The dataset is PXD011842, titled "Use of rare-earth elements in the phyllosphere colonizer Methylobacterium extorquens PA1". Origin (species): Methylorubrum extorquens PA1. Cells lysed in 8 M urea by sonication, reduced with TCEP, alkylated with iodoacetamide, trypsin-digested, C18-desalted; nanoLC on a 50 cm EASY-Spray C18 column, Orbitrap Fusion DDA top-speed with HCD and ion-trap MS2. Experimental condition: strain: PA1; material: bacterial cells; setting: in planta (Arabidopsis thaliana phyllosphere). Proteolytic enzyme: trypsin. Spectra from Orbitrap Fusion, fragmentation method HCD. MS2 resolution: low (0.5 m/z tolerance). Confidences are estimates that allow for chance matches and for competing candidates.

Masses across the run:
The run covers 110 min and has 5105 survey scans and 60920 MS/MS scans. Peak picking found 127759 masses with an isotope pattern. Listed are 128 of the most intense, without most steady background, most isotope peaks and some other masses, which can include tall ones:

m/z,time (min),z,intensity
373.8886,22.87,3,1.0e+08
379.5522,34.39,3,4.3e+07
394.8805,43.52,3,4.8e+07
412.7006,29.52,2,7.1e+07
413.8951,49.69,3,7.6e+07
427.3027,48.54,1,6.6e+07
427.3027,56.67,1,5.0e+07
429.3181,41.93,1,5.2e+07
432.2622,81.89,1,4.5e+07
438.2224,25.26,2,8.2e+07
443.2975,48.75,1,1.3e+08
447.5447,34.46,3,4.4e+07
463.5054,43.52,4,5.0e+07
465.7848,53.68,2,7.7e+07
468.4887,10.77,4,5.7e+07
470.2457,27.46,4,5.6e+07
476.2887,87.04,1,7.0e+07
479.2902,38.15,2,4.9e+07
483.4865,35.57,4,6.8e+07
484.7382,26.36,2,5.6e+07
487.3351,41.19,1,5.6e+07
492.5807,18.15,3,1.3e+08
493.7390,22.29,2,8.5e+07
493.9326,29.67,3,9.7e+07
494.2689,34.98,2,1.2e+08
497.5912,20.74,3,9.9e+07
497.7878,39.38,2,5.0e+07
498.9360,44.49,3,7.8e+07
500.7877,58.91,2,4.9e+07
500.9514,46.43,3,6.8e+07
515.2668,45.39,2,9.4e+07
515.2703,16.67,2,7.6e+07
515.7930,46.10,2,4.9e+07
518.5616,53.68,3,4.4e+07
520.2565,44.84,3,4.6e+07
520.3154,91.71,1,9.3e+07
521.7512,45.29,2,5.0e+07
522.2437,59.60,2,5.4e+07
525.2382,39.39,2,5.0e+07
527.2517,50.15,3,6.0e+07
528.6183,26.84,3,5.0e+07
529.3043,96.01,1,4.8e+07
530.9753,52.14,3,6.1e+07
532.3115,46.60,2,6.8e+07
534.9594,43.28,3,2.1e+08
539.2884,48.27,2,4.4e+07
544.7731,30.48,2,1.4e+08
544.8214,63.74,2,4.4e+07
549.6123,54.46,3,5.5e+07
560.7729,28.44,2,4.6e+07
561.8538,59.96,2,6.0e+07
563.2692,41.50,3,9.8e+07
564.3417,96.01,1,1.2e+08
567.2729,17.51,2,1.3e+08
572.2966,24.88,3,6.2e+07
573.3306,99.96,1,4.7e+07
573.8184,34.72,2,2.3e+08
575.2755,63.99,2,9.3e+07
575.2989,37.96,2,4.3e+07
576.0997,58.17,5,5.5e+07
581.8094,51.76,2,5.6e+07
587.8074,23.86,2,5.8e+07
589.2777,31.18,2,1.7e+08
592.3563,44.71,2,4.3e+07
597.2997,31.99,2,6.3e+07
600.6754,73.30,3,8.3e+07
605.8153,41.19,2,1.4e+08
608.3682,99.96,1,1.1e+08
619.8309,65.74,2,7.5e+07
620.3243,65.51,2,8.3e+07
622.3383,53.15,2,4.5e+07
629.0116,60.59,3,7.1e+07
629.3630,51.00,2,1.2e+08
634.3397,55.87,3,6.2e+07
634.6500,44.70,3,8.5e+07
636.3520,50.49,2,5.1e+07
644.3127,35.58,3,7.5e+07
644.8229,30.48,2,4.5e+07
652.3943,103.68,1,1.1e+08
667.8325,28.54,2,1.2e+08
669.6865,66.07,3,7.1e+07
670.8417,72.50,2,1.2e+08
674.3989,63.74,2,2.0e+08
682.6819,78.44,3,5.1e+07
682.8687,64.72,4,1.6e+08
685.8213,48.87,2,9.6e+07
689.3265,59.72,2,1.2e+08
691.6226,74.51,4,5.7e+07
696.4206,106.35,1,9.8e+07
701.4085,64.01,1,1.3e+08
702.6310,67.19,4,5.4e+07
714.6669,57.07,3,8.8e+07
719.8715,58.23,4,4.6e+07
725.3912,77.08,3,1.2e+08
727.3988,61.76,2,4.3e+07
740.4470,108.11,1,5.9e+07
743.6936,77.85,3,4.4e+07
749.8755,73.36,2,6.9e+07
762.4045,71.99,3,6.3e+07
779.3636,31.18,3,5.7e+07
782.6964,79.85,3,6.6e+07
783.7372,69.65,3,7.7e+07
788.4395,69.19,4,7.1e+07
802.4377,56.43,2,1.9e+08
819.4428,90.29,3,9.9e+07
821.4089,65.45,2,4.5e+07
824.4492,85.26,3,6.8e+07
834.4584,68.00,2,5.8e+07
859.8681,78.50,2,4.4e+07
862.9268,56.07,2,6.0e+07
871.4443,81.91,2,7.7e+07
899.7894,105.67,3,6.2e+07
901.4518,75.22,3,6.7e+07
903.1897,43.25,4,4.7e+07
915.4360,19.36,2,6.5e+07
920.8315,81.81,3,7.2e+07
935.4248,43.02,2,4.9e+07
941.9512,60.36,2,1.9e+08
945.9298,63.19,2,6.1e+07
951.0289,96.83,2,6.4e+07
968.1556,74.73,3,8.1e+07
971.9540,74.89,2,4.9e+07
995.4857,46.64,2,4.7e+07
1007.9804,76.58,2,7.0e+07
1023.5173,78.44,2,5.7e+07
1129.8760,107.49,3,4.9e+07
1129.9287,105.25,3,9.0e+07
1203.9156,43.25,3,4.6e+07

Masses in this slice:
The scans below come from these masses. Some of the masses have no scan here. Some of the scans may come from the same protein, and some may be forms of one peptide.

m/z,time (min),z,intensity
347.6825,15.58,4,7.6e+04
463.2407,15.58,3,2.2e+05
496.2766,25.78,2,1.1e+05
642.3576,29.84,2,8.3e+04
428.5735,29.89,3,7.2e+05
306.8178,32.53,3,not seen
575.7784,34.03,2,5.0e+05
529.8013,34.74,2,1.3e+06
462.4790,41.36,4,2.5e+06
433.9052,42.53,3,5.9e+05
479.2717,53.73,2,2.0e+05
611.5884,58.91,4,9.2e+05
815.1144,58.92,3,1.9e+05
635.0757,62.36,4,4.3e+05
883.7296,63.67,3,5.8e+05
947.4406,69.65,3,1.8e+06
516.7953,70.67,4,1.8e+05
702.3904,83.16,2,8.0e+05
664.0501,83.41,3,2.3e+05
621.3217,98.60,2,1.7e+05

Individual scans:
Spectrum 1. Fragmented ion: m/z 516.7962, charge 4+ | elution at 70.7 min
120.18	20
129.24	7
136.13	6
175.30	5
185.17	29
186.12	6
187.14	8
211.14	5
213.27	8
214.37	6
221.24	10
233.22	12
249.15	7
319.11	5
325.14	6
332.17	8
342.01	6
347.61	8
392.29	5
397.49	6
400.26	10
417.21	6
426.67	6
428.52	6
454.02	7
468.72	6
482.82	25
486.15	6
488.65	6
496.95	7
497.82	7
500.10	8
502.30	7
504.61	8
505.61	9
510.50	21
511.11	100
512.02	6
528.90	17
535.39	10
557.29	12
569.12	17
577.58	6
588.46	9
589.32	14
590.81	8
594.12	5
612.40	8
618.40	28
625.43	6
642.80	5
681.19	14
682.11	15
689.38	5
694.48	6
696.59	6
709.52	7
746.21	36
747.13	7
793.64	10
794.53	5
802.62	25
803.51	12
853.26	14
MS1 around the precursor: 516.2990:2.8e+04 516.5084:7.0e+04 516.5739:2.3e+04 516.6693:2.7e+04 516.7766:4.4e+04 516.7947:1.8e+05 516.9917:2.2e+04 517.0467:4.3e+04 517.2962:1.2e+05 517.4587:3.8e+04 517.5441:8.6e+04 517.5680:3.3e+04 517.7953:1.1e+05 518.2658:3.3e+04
ID: VLFTIEADRIIVHEVGPR
Confidence in the match: 99%
Could also be: none
Peak labels: {"imm. F": 120.18, "y(1)": 175.30, "a(2)": 185.17, "b(2)": 213.27, "a(3)": 332.17, "y(4)": 428.52, "y(9)(2+)": 510.50, "y(14)(3+)": 535.39, "y(5)": 557.29, "y(15)(3+)": 569.12, "y(10)(2+)": 588.46, "y(16)(3+)": 618.40, "y(6)": 694.48, "y(13)(2+)": 746.21, "y(7)": 793.64, "y(7) M+1": 794.53, "y(14)(2+)": 802.62, "y(15)(2+)": 853.26}

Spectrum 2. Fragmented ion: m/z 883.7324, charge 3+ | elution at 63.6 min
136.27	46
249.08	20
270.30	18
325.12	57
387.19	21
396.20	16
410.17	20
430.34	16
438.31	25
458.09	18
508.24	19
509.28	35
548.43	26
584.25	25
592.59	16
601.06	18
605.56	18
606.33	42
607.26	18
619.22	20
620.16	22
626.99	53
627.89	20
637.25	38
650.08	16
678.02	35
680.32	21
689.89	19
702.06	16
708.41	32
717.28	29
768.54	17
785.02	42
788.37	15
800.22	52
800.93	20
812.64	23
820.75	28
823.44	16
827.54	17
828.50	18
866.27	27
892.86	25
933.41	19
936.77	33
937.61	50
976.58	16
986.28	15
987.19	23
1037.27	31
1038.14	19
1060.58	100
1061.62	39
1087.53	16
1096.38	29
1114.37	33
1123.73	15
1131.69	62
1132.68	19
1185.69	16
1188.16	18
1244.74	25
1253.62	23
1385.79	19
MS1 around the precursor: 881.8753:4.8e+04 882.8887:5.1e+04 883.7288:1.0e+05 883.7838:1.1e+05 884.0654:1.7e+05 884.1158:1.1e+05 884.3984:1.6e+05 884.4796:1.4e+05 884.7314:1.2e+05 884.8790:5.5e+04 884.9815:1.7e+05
ID: no peptide assigned

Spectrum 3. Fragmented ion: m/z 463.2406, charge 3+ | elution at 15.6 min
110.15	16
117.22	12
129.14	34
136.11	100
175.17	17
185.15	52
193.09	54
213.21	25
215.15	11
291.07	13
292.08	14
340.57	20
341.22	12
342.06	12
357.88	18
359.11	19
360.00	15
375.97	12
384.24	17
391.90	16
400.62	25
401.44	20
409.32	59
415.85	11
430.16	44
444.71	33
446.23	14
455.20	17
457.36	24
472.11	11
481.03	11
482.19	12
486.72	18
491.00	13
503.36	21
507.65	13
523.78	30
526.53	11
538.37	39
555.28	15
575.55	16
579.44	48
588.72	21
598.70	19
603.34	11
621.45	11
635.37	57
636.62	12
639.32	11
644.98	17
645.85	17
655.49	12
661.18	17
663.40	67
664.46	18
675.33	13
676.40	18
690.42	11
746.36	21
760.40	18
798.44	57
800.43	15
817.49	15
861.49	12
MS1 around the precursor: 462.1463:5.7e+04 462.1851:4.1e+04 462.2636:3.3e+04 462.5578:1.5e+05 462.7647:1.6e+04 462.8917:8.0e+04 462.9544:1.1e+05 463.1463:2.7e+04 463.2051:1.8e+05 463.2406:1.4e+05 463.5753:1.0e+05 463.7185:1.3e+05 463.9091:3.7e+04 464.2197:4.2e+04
ID: VLESAAAAHEPHR
Confidence in the match: 99%
Could also be: none
Peak labels: {"imm. H": 110.15, "y(1)": 175.17, "a(2)": 185.15, "b(2)": 213.21, "y(3)": 409.32, "y(8)(2+)": 444.71, "y(10)(2+)": 523.78, "y(4)": 538.37, "y(11)(2+)": 588.72, "y(12)(2+)": 644.98, "y(5)": 675.33, "y(6)": 746.36, "y(7)": 817.49}

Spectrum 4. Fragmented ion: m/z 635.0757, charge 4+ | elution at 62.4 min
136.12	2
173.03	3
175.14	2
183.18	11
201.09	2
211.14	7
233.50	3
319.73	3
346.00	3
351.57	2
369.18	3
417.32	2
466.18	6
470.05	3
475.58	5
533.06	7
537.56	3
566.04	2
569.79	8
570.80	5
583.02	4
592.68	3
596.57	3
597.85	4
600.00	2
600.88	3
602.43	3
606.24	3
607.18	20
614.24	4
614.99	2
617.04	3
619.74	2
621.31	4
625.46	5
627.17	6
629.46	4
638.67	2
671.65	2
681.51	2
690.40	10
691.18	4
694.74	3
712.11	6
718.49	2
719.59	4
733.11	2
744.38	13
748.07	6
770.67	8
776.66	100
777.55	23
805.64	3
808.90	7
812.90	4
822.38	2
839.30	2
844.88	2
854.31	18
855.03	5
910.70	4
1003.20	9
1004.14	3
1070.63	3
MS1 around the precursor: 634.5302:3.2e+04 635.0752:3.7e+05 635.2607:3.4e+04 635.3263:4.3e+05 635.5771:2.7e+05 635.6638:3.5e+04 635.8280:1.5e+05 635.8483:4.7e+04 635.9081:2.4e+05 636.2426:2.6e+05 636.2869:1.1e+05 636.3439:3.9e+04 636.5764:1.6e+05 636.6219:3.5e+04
ID: LPPPKGQLPDDWEDREQTLFR
Confidence in the match: 99%
Could also be: none
Peak labels: {"y(1)": 175.14, "a(2)": 183.18, "b(2)": 211.14, "y(10)(2+) or a(7)": 690.40, "b(7)": 718.49, "y(18)(3+)": 744.38, "y(11)(2+)": 748.07, "y(19)-H2O(3+)": 770.67, "y(19)(3+)": 776.66, "y(13)(2+)": 854.31, "y(16)(2+)": 1003.20}

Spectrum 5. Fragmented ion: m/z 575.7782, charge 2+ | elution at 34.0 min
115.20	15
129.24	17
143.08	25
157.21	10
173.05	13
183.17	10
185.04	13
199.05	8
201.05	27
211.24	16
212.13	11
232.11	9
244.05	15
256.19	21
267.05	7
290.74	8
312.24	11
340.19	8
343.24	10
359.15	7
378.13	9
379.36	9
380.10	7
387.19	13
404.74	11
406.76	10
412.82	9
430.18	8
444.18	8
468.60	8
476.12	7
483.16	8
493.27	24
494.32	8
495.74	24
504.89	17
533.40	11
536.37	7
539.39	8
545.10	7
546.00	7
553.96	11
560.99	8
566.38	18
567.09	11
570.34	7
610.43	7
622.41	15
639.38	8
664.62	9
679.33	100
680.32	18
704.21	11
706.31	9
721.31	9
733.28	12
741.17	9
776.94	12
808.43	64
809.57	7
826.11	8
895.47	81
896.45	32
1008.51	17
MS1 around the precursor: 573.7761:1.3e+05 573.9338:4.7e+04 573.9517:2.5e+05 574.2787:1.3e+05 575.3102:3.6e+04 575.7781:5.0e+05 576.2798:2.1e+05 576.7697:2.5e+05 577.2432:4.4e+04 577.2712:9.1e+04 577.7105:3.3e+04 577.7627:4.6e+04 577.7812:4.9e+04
ID: AALSEGENFGR
Confidence in the match: 99%
Could also be: none
Peak labels: {"a(2)": 115.20, "b(2)": 143.08, "y(1)-H2O": 157.21, "y(2)": 232.11, "b(3)": 256.19, "y(6)(2+)": 340.19, "b(4)": 343.24, "y(7)(2+)": 404.74, "y(4)-NH3": 476.12, "y(4)": 493.27, "y(4) M+1": 494.32, "y(9)(2+)": 504.89, "precursor-H2O(2+)": 567.09, "y(5)": 622.41, "y(6)": 679.33, "y(6) M+1": 680.32, "y(7)": 808.43, "y(7) M+1": 809.57, "y(8)": 895.47, "y(8) M+1": 896.45, "y(9)": 1008.51}

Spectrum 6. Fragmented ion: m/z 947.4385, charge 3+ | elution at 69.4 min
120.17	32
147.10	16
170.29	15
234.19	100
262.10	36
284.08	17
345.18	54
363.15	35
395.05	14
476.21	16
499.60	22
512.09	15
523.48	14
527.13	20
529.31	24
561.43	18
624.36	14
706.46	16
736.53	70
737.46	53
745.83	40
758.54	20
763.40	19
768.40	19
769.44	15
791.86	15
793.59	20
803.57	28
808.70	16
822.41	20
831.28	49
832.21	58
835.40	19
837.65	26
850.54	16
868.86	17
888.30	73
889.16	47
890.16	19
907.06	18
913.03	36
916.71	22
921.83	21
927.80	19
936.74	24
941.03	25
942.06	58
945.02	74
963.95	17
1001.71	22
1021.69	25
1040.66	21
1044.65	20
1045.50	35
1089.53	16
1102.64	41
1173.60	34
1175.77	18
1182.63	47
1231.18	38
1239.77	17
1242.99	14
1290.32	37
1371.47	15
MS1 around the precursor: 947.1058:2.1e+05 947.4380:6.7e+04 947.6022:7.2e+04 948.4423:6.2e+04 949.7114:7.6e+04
ID: NFTNC[+57.0215]DSLLIGDQ[+0.9840]C[+57.0215]GAHTVPYIESK
Confidence in the match: 90%
Could also be: none
Peak labels: {"imm. F": 120.17, "y(1)": 147.10, "y(2)": 234.19, "b(2)": 262.10, "b(3)-H2O or y(3)-H2O": 345.18, "y(3) or b(3)": 363.15, "y(4)": 476.21, "y(6)": 736.53, "y(13)(2+)": 745.83, "y(14)(2+)": 803.57, "y(15)(2+)": 832.21, "y(7)": 835.40, "y(16)(2+)": 888.30, "y(17)(2+)": 945.02, "y(18)(2+)": 1001.71, "y(19)(2+)": 1045.50, "y(20)(2+)": 1102.64, "y(21)(2+)": 1182.63, "y(22)(2+) or b(22)(2+)": 1239.77, "y(23)(2+)": 1290.32}

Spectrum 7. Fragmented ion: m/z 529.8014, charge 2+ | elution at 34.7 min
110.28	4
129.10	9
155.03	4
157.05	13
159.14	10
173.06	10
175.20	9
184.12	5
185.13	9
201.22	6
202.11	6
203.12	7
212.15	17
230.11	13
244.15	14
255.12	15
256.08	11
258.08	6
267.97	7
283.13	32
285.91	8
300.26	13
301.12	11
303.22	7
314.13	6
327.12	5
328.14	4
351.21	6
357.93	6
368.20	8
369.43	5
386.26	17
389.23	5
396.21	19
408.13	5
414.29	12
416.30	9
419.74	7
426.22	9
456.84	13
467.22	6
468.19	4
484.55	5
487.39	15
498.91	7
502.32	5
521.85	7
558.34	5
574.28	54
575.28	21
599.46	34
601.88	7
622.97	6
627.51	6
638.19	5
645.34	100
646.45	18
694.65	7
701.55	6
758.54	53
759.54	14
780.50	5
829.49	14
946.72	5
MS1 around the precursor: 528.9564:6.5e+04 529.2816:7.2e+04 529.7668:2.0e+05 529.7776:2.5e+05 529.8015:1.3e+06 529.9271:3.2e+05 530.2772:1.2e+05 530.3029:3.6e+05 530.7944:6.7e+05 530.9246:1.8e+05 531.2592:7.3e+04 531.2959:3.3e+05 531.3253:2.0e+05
ID: AGTALASAIQR
Confidence in the match: 99%
Could also be: none
Peak labels: {"b(2)": 129.10, "y(1)-H2O": 157.05, "y(1)": 175.20, "a(3)": 202.11, "b(3)-H2O": 212.15, "b(3)": 230.11, "b(4)-H2O": 283.13, "b(4)": 301.12, "y(2)": 303.22, "a(5)": 386.26, "b(5)-H2O": 396.21, "b(5)": 414.29, "y(3)": 416.30, "y(9)-H2O(2+)": 456.84, "b(6)-H2O": 467.22, "y(4)": 487.39, "y(5)": 574.28, "y(5) M+1": 575.28, "y(6)": 645.34, "y(6) M+1": 646.45, "y(7)": 758.54, "y(7) M+1": 759.54, "y(8)": 829.49}

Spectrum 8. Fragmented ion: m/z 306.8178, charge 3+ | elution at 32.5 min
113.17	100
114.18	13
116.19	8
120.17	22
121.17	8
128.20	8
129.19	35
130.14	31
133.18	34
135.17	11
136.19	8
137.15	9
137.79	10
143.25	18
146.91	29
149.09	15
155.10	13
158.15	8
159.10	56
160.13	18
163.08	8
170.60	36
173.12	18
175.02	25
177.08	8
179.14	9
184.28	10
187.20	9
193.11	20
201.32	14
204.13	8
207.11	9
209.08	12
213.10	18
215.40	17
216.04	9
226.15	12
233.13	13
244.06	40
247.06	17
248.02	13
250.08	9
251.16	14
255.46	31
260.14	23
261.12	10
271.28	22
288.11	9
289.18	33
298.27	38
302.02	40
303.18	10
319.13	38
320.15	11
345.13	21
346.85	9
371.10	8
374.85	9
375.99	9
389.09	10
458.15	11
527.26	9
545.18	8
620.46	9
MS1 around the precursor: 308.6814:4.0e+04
ID: none found

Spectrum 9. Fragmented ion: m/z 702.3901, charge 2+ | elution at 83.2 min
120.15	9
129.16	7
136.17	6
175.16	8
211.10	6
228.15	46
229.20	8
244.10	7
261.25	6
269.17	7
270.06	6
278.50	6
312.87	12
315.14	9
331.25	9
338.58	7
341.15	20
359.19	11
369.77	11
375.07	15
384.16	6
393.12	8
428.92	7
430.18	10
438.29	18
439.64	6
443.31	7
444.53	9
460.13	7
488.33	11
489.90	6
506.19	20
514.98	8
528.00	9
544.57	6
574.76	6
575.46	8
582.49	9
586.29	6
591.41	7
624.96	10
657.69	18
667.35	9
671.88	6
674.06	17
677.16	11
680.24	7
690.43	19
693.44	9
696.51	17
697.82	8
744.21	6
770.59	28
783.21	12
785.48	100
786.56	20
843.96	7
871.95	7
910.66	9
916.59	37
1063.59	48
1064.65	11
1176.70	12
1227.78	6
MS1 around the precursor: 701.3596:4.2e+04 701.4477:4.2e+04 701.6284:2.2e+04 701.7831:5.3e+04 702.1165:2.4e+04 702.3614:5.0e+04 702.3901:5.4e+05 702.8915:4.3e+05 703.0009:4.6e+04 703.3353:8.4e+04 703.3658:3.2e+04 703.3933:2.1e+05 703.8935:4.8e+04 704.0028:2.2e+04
ID: AGVIFMPISEAIR
Confidence in the match: 99%
Could also be: none
Peak labels: {"imm. F": 120.15, "b(2)": 129.16, "y(1)": 175.16, "b(3)-NH3": 211.10, "b(3)": 228.15, "y(3)": 359.19, "y(4) or b(5)": 488.33, "y(5)": 575.46, "a(6)": 591.41, "y(12)(2+)": 667.35, "precursor-H2O(2+)": 693.44, "y(7)": 785.48, "y(7) M+1": 786.56, "y(8)": 916.59, "y(9)": 1063.59, "y(9) M+1": 1064.65, "y(10)": 1176.70}

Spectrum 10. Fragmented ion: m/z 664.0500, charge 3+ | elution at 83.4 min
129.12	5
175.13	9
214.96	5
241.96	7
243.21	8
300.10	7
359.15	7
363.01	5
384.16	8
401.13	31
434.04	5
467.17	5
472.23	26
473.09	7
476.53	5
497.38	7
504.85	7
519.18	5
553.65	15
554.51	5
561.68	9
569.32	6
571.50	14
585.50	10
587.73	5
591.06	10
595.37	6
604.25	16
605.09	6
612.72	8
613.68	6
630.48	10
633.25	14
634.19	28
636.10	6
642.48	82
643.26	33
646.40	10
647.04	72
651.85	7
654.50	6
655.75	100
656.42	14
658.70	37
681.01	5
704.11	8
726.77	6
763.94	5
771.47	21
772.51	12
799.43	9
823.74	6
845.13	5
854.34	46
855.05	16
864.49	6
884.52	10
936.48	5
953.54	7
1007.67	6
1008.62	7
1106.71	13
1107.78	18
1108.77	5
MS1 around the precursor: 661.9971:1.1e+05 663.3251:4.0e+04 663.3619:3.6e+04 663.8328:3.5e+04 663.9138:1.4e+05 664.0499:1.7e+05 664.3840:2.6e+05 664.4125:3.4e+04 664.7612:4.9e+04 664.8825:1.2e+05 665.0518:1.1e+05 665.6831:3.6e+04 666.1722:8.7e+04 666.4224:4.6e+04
ID: LGIPLREVEVLEGIAPER
Confidence in the match: 99%
Could also be: none
Peak labels: {"y(1)": 175.13, "y(3)-NH3": 384.16, "y(3)": 401.13, "y(4)": 472.23, "y(4) M+1": 473.09, "b(10)(2+)": 553.65, "y(5)": 585.50, "y(6)": 642.48, "y(7)": 771.47, "y(7) M+1": 772.51, "y(15)(2+)": 854.34, "y(8)": 884.52, "b(9)": 1007.67, "b(10)": 1106.71}

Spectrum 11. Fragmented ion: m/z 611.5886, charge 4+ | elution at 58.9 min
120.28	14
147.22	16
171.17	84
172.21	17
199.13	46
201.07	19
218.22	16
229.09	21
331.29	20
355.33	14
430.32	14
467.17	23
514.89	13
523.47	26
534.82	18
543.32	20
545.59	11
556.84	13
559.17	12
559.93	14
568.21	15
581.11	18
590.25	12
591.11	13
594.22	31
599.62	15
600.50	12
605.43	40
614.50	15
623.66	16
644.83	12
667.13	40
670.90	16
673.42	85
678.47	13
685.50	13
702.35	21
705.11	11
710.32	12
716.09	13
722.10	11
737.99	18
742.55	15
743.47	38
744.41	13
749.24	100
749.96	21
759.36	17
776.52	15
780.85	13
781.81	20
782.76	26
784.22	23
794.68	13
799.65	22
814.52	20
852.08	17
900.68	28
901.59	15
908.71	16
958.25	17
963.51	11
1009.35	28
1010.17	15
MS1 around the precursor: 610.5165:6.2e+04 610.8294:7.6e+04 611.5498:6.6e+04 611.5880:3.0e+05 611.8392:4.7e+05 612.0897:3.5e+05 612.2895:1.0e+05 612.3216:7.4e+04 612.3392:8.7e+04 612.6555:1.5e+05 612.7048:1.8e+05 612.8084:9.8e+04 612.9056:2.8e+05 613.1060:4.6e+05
ID: VVVEPPRDASHGDLATNAALVLAK
Confidence in the match: 99%
Could also be: none
Peak labels: {"y(1)": 147.22, "a(2)": 171.17, "b(2)": 199.13, "y(2)": 218.22, "y(3)": 331.29, "y(4)": 430.32, "b(11)(2+)": 594.22, "y(6)": 614.50, "y(20)(3+)": 673.42, "y(7)": 685.50, "y(22)(3+)": 749.24, "y(16)(2+)": 776.52, "y(8)": 799.65, "y(9)": 900.68, "y(9) M+1": 901.59, "b(9)": 963.51, "y(20)(2+)": 1009.35}

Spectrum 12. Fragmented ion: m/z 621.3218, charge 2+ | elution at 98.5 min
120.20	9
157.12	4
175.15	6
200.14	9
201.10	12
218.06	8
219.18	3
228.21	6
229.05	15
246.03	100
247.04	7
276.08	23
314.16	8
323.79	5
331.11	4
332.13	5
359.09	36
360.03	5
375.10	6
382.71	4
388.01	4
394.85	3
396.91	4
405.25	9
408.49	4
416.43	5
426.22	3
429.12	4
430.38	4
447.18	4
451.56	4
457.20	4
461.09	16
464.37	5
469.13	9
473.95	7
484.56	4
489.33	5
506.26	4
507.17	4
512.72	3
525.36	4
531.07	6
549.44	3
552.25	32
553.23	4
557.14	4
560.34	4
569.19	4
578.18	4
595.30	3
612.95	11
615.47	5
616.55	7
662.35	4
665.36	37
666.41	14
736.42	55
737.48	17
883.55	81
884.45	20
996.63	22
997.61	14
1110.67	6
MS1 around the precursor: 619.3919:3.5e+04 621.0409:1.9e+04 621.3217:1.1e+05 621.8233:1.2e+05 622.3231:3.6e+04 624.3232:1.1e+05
ID: MNIFALFETR
Confidence in the match: 99%
Could also be: none
Peak labels: {"imm. F": 120.20, "y(1)-H2O": 157.12, "y(1)": 175.15, "a(2)": 218.06, "b(2)-H2O": 228.21, "b(2)-NH3": 229.05, "b(2)": 246.03, "y(2)": 276.08, "a(3)": 331.11, "b(3)": 359.09, "b(3) M+1": 360.03, "y(3)": 405.25, "b(4)-NH3": 489.33, "b(4)": 506.26, "y(4)": 552.25, "y(4) M+1": 553.23, "b(5)-NH3": 560.34, "a(6)": 662.35, "y(5)": 665.36, "y(5) M+1": 666.41, "y(6)": 736.42, "y(6) M+1": 737.48, "y(7)": 883.55, "y(7) M+1": 884.45, "y(8)": 996.63, "y(8) M+1": 997.61, "y(9)": 1110.67}

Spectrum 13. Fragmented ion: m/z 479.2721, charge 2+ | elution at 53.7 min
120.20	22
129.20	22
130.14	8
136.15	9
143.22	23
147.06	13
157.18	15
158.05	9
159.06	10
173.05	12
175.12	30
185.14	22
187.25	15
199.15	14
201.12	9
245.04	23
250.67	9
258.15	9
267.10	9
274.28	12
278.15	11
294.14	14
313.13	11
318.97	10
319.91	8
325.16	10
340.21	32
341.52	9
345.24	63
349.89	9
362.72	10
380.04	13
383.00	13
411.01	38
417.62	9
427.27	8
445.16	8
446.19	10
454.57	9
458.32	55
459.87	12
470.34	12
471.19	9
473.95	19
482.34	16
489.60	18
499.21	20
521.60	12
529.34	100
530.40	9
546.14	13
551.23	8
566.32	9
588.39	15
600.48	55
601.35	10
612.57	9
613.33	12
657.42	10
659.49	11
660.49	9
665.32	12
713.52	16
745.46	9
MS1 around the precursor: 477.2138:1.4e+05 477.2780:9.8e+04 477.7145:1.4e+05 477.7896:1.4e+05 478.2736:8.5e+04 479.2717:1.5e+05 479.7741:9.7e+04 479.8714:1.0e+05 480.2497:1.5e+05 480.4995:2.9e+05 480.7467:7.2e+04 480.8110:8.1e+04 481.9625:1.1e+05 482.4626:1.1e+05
ID: EDLAAIGIR
Confidence in the match: 99%
Could also be: none
Peak labels: {"y(1)": 175.12, "b(2)": 245.04, "b(3)-H2O": 340.21, "y(3)": 345.24, "y(4)": 458.32, "precursor-H2O(2+)": 470.34, "y(5)": 529.34, "y(5) M+1": 530.40, "y(6)": 600.48, "y(6) M+1": 601.35, "b(6)": 613.33, "y(7)": 713.52}

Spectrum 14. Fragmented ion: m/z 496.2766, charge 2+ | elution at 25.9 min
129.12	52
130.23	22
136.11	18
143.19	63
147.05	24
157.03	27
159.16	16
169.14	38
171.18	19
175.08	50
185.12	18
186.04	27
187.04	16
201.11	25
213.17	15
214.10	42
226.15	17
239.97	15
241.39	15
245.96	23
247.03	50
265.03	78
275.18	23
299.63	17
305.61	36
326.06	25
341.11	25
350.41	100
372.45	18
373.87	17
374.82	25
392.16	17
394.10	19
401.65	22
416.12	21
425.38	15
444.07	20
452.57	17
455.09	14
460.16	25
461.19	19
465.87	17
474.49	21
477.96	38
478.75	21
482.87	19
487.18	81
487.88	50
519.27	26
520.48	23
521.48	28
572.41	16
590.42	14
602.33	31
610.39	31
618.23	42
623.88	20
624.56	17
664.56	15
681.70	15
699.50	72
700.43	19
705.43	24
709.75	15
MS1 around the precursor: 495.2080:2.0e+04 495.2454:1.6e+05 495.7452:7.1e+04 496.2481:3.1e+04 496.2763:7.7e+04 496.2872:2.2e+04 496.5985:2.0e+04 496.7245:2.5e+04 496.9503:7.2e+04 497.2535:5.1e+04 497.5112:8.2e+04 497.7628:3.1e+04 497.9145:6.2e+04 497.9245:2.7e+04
ID: EYPDLVKK
Confidence in the match: 98%
Could also be: none
Peak labels: {"y(1)-H2O": 129.12, "imm. Y": 136.11, "y(1)": 147.05, "a(2)": 265.03, "y(2)": 275.18, "y(6)(2+)": 350.41, "y(5)": 602.33, "b(5)": 618.23, "y(6)": 699.50, "y(6) M+1": 700.43}

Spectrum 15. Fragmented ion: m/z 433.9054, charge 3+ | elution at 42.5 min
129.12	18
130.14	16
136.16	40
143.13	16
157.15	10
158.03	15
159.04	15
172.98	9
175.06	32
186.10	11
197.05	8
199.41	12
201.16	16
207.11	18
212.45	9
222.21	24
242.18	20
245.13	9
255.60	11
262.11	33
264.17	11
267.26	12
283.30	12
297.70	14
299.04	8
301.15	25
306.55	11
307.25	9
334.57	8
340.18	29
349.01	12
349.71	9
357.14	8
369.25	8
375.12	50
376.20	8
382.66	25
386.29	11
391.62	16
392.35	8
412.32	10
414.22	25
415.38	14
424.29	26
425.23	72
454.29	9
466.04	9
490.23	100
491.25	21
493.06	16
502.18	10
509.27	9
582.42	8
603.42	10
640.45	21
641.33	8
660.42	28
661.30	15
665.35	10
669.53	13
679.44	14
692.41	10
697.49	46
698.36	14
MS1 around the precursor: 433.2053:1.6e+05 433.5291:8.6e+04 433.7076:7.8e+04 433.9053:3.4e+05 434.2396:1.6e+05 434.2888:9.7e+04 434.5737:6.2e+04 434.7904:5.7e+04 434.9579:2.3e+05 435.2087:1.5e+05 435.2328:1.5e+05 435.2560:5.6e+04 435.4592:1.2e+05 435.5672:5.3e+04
ID: SGRLPEGLDLSR
Confidence in the match: 99%
Could also be: none
Peak labels: {"y(1)-NH3": 158.03, "y(1)": 175.06, "y(2)-NH3": 245.13, "y(2)": 262.11, "b(3)": 301.15, "y(3)": 375.12, "y(3) M+1": 376.20, "b(4)": 414.22, "y(4)": 490.23, "y(4) M+1": 491.25, "y(5)": 603.42, "y(6)": 660.42, "y(6) M+1": 661.30, "b(7)": 697.49, "b(7) M+1": 698.36}

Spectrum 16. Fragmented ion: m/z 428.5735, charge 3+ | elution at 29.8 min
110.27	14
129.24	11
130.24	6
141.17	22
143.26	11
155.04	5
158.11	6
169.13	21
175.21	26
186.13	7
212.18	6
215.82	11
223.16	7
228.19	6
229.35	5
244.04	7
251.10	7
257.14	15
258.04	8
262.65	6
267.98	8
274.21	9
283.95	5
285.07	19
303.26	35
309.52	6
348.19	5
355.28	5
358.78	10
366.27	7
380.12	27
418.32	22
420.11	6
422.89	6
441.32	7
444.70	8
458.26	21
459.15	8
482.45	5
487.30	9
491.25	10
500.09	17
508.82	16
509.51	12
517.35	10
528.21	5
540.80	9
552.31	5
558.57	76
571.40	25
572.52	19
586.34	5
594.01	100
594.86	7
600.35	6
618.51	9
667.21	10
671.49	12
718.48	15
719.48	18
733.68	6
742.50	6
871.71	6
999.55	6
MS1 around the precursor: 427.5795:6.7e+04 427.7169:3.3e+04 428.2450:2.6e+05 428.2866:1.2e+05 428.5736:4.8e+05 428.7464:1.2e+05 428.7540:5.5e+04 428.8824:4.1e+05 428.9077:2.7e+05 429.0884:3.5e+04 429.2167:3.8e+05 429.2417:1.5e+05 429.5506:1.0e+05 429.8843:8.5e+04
ID: PAVQETIDRVR
Confidence in the match: 99%
Could also be: none
Peak labels: {"a(2)": 141.17, "y(1)-NH3": 158.11, "b(2)": 169.13, "y(1)": 175.21, "y(3)(2+)": 215.82, "y(2)-NH3": 257.14, "b(3)": 267.98, "y(2)": 274.21, "y(6)(2+)": 380.12, "y(7)(2+)": 444.70, "y(8)(2+)": 508.82, "y(4)-NH3": 528.21, "y(9)(2+)": 558.57, "y(10)(2+)": 594.01, "y(8)-NH3": 999.55}

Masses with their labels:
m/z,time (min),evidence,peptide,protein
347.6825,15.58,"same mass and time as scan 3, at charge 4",VLESAAAAHEPHR,argS
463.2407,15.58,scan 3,VLESAAAAHEPHR,argS
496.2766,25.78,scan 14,EYPDLVKK,sufB
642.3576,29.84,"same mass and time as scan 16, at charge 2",PAVQETIDRVR,sufB
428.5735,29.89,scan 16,PAVQETIDRVR,sufB
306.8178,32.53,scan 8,unknown,-
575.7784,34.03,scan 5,AALSEGENFGR,argS
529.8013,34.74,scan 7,AGTALASAIQR,Glutelin (A0A1S1P3T8)
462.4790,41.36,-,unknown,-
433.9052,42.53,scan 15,SGRLPEGLDLSR,argS
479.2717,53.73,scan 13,EDLAAIGIR,argS
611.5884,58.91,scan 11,VVVEPPRDASHGDLATNAALVLAK,argS
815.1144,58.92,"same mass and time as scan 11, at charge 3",VVVEPPRDASHGDLATNAALVLAK,argS
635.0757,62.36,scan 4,LPPPKGQLPDDWEDREQTLFR,argS
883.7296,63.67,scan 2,unknown,-
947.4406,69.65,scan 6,NFTNC[+57.0215]DSLLIGDQ[+0.9840]C[+57.0215]GAHTVPYIESK,sufB
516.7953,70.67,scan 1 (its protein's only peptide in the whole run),VLFTIEADRIIVHEVGPR,Uncharacterized protein (A0A1P8QSY5) (rests on one peptide)
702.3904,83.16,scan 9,AGVIFMPISEAIR,sufB
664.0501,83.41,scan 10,LGIPLREVEVLEGIAPER,sufB
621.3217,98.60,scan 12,MNIFALFETR,argS

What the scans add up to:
- Scans 3, 4, 5, 11, 12, 13 and 15: 7 peptides of Arginine--tRNA ligase (argS, A9W7L3, Methylorubrum extorquens). These scans cover residues 1-10, 21-56, 105-115, 246-254, 290-310 and 507-519 of its 585 residues.
- Scans 6, 9, 10, 14 and 16: 5 peptides of Fe-S cluster assembly protein SufB (sufB, A0AAX3WCG5, Methylorubrum extorquens). These scans cover residues 2-12, 114-131, 155-175 and 395-419 of its 489 residues.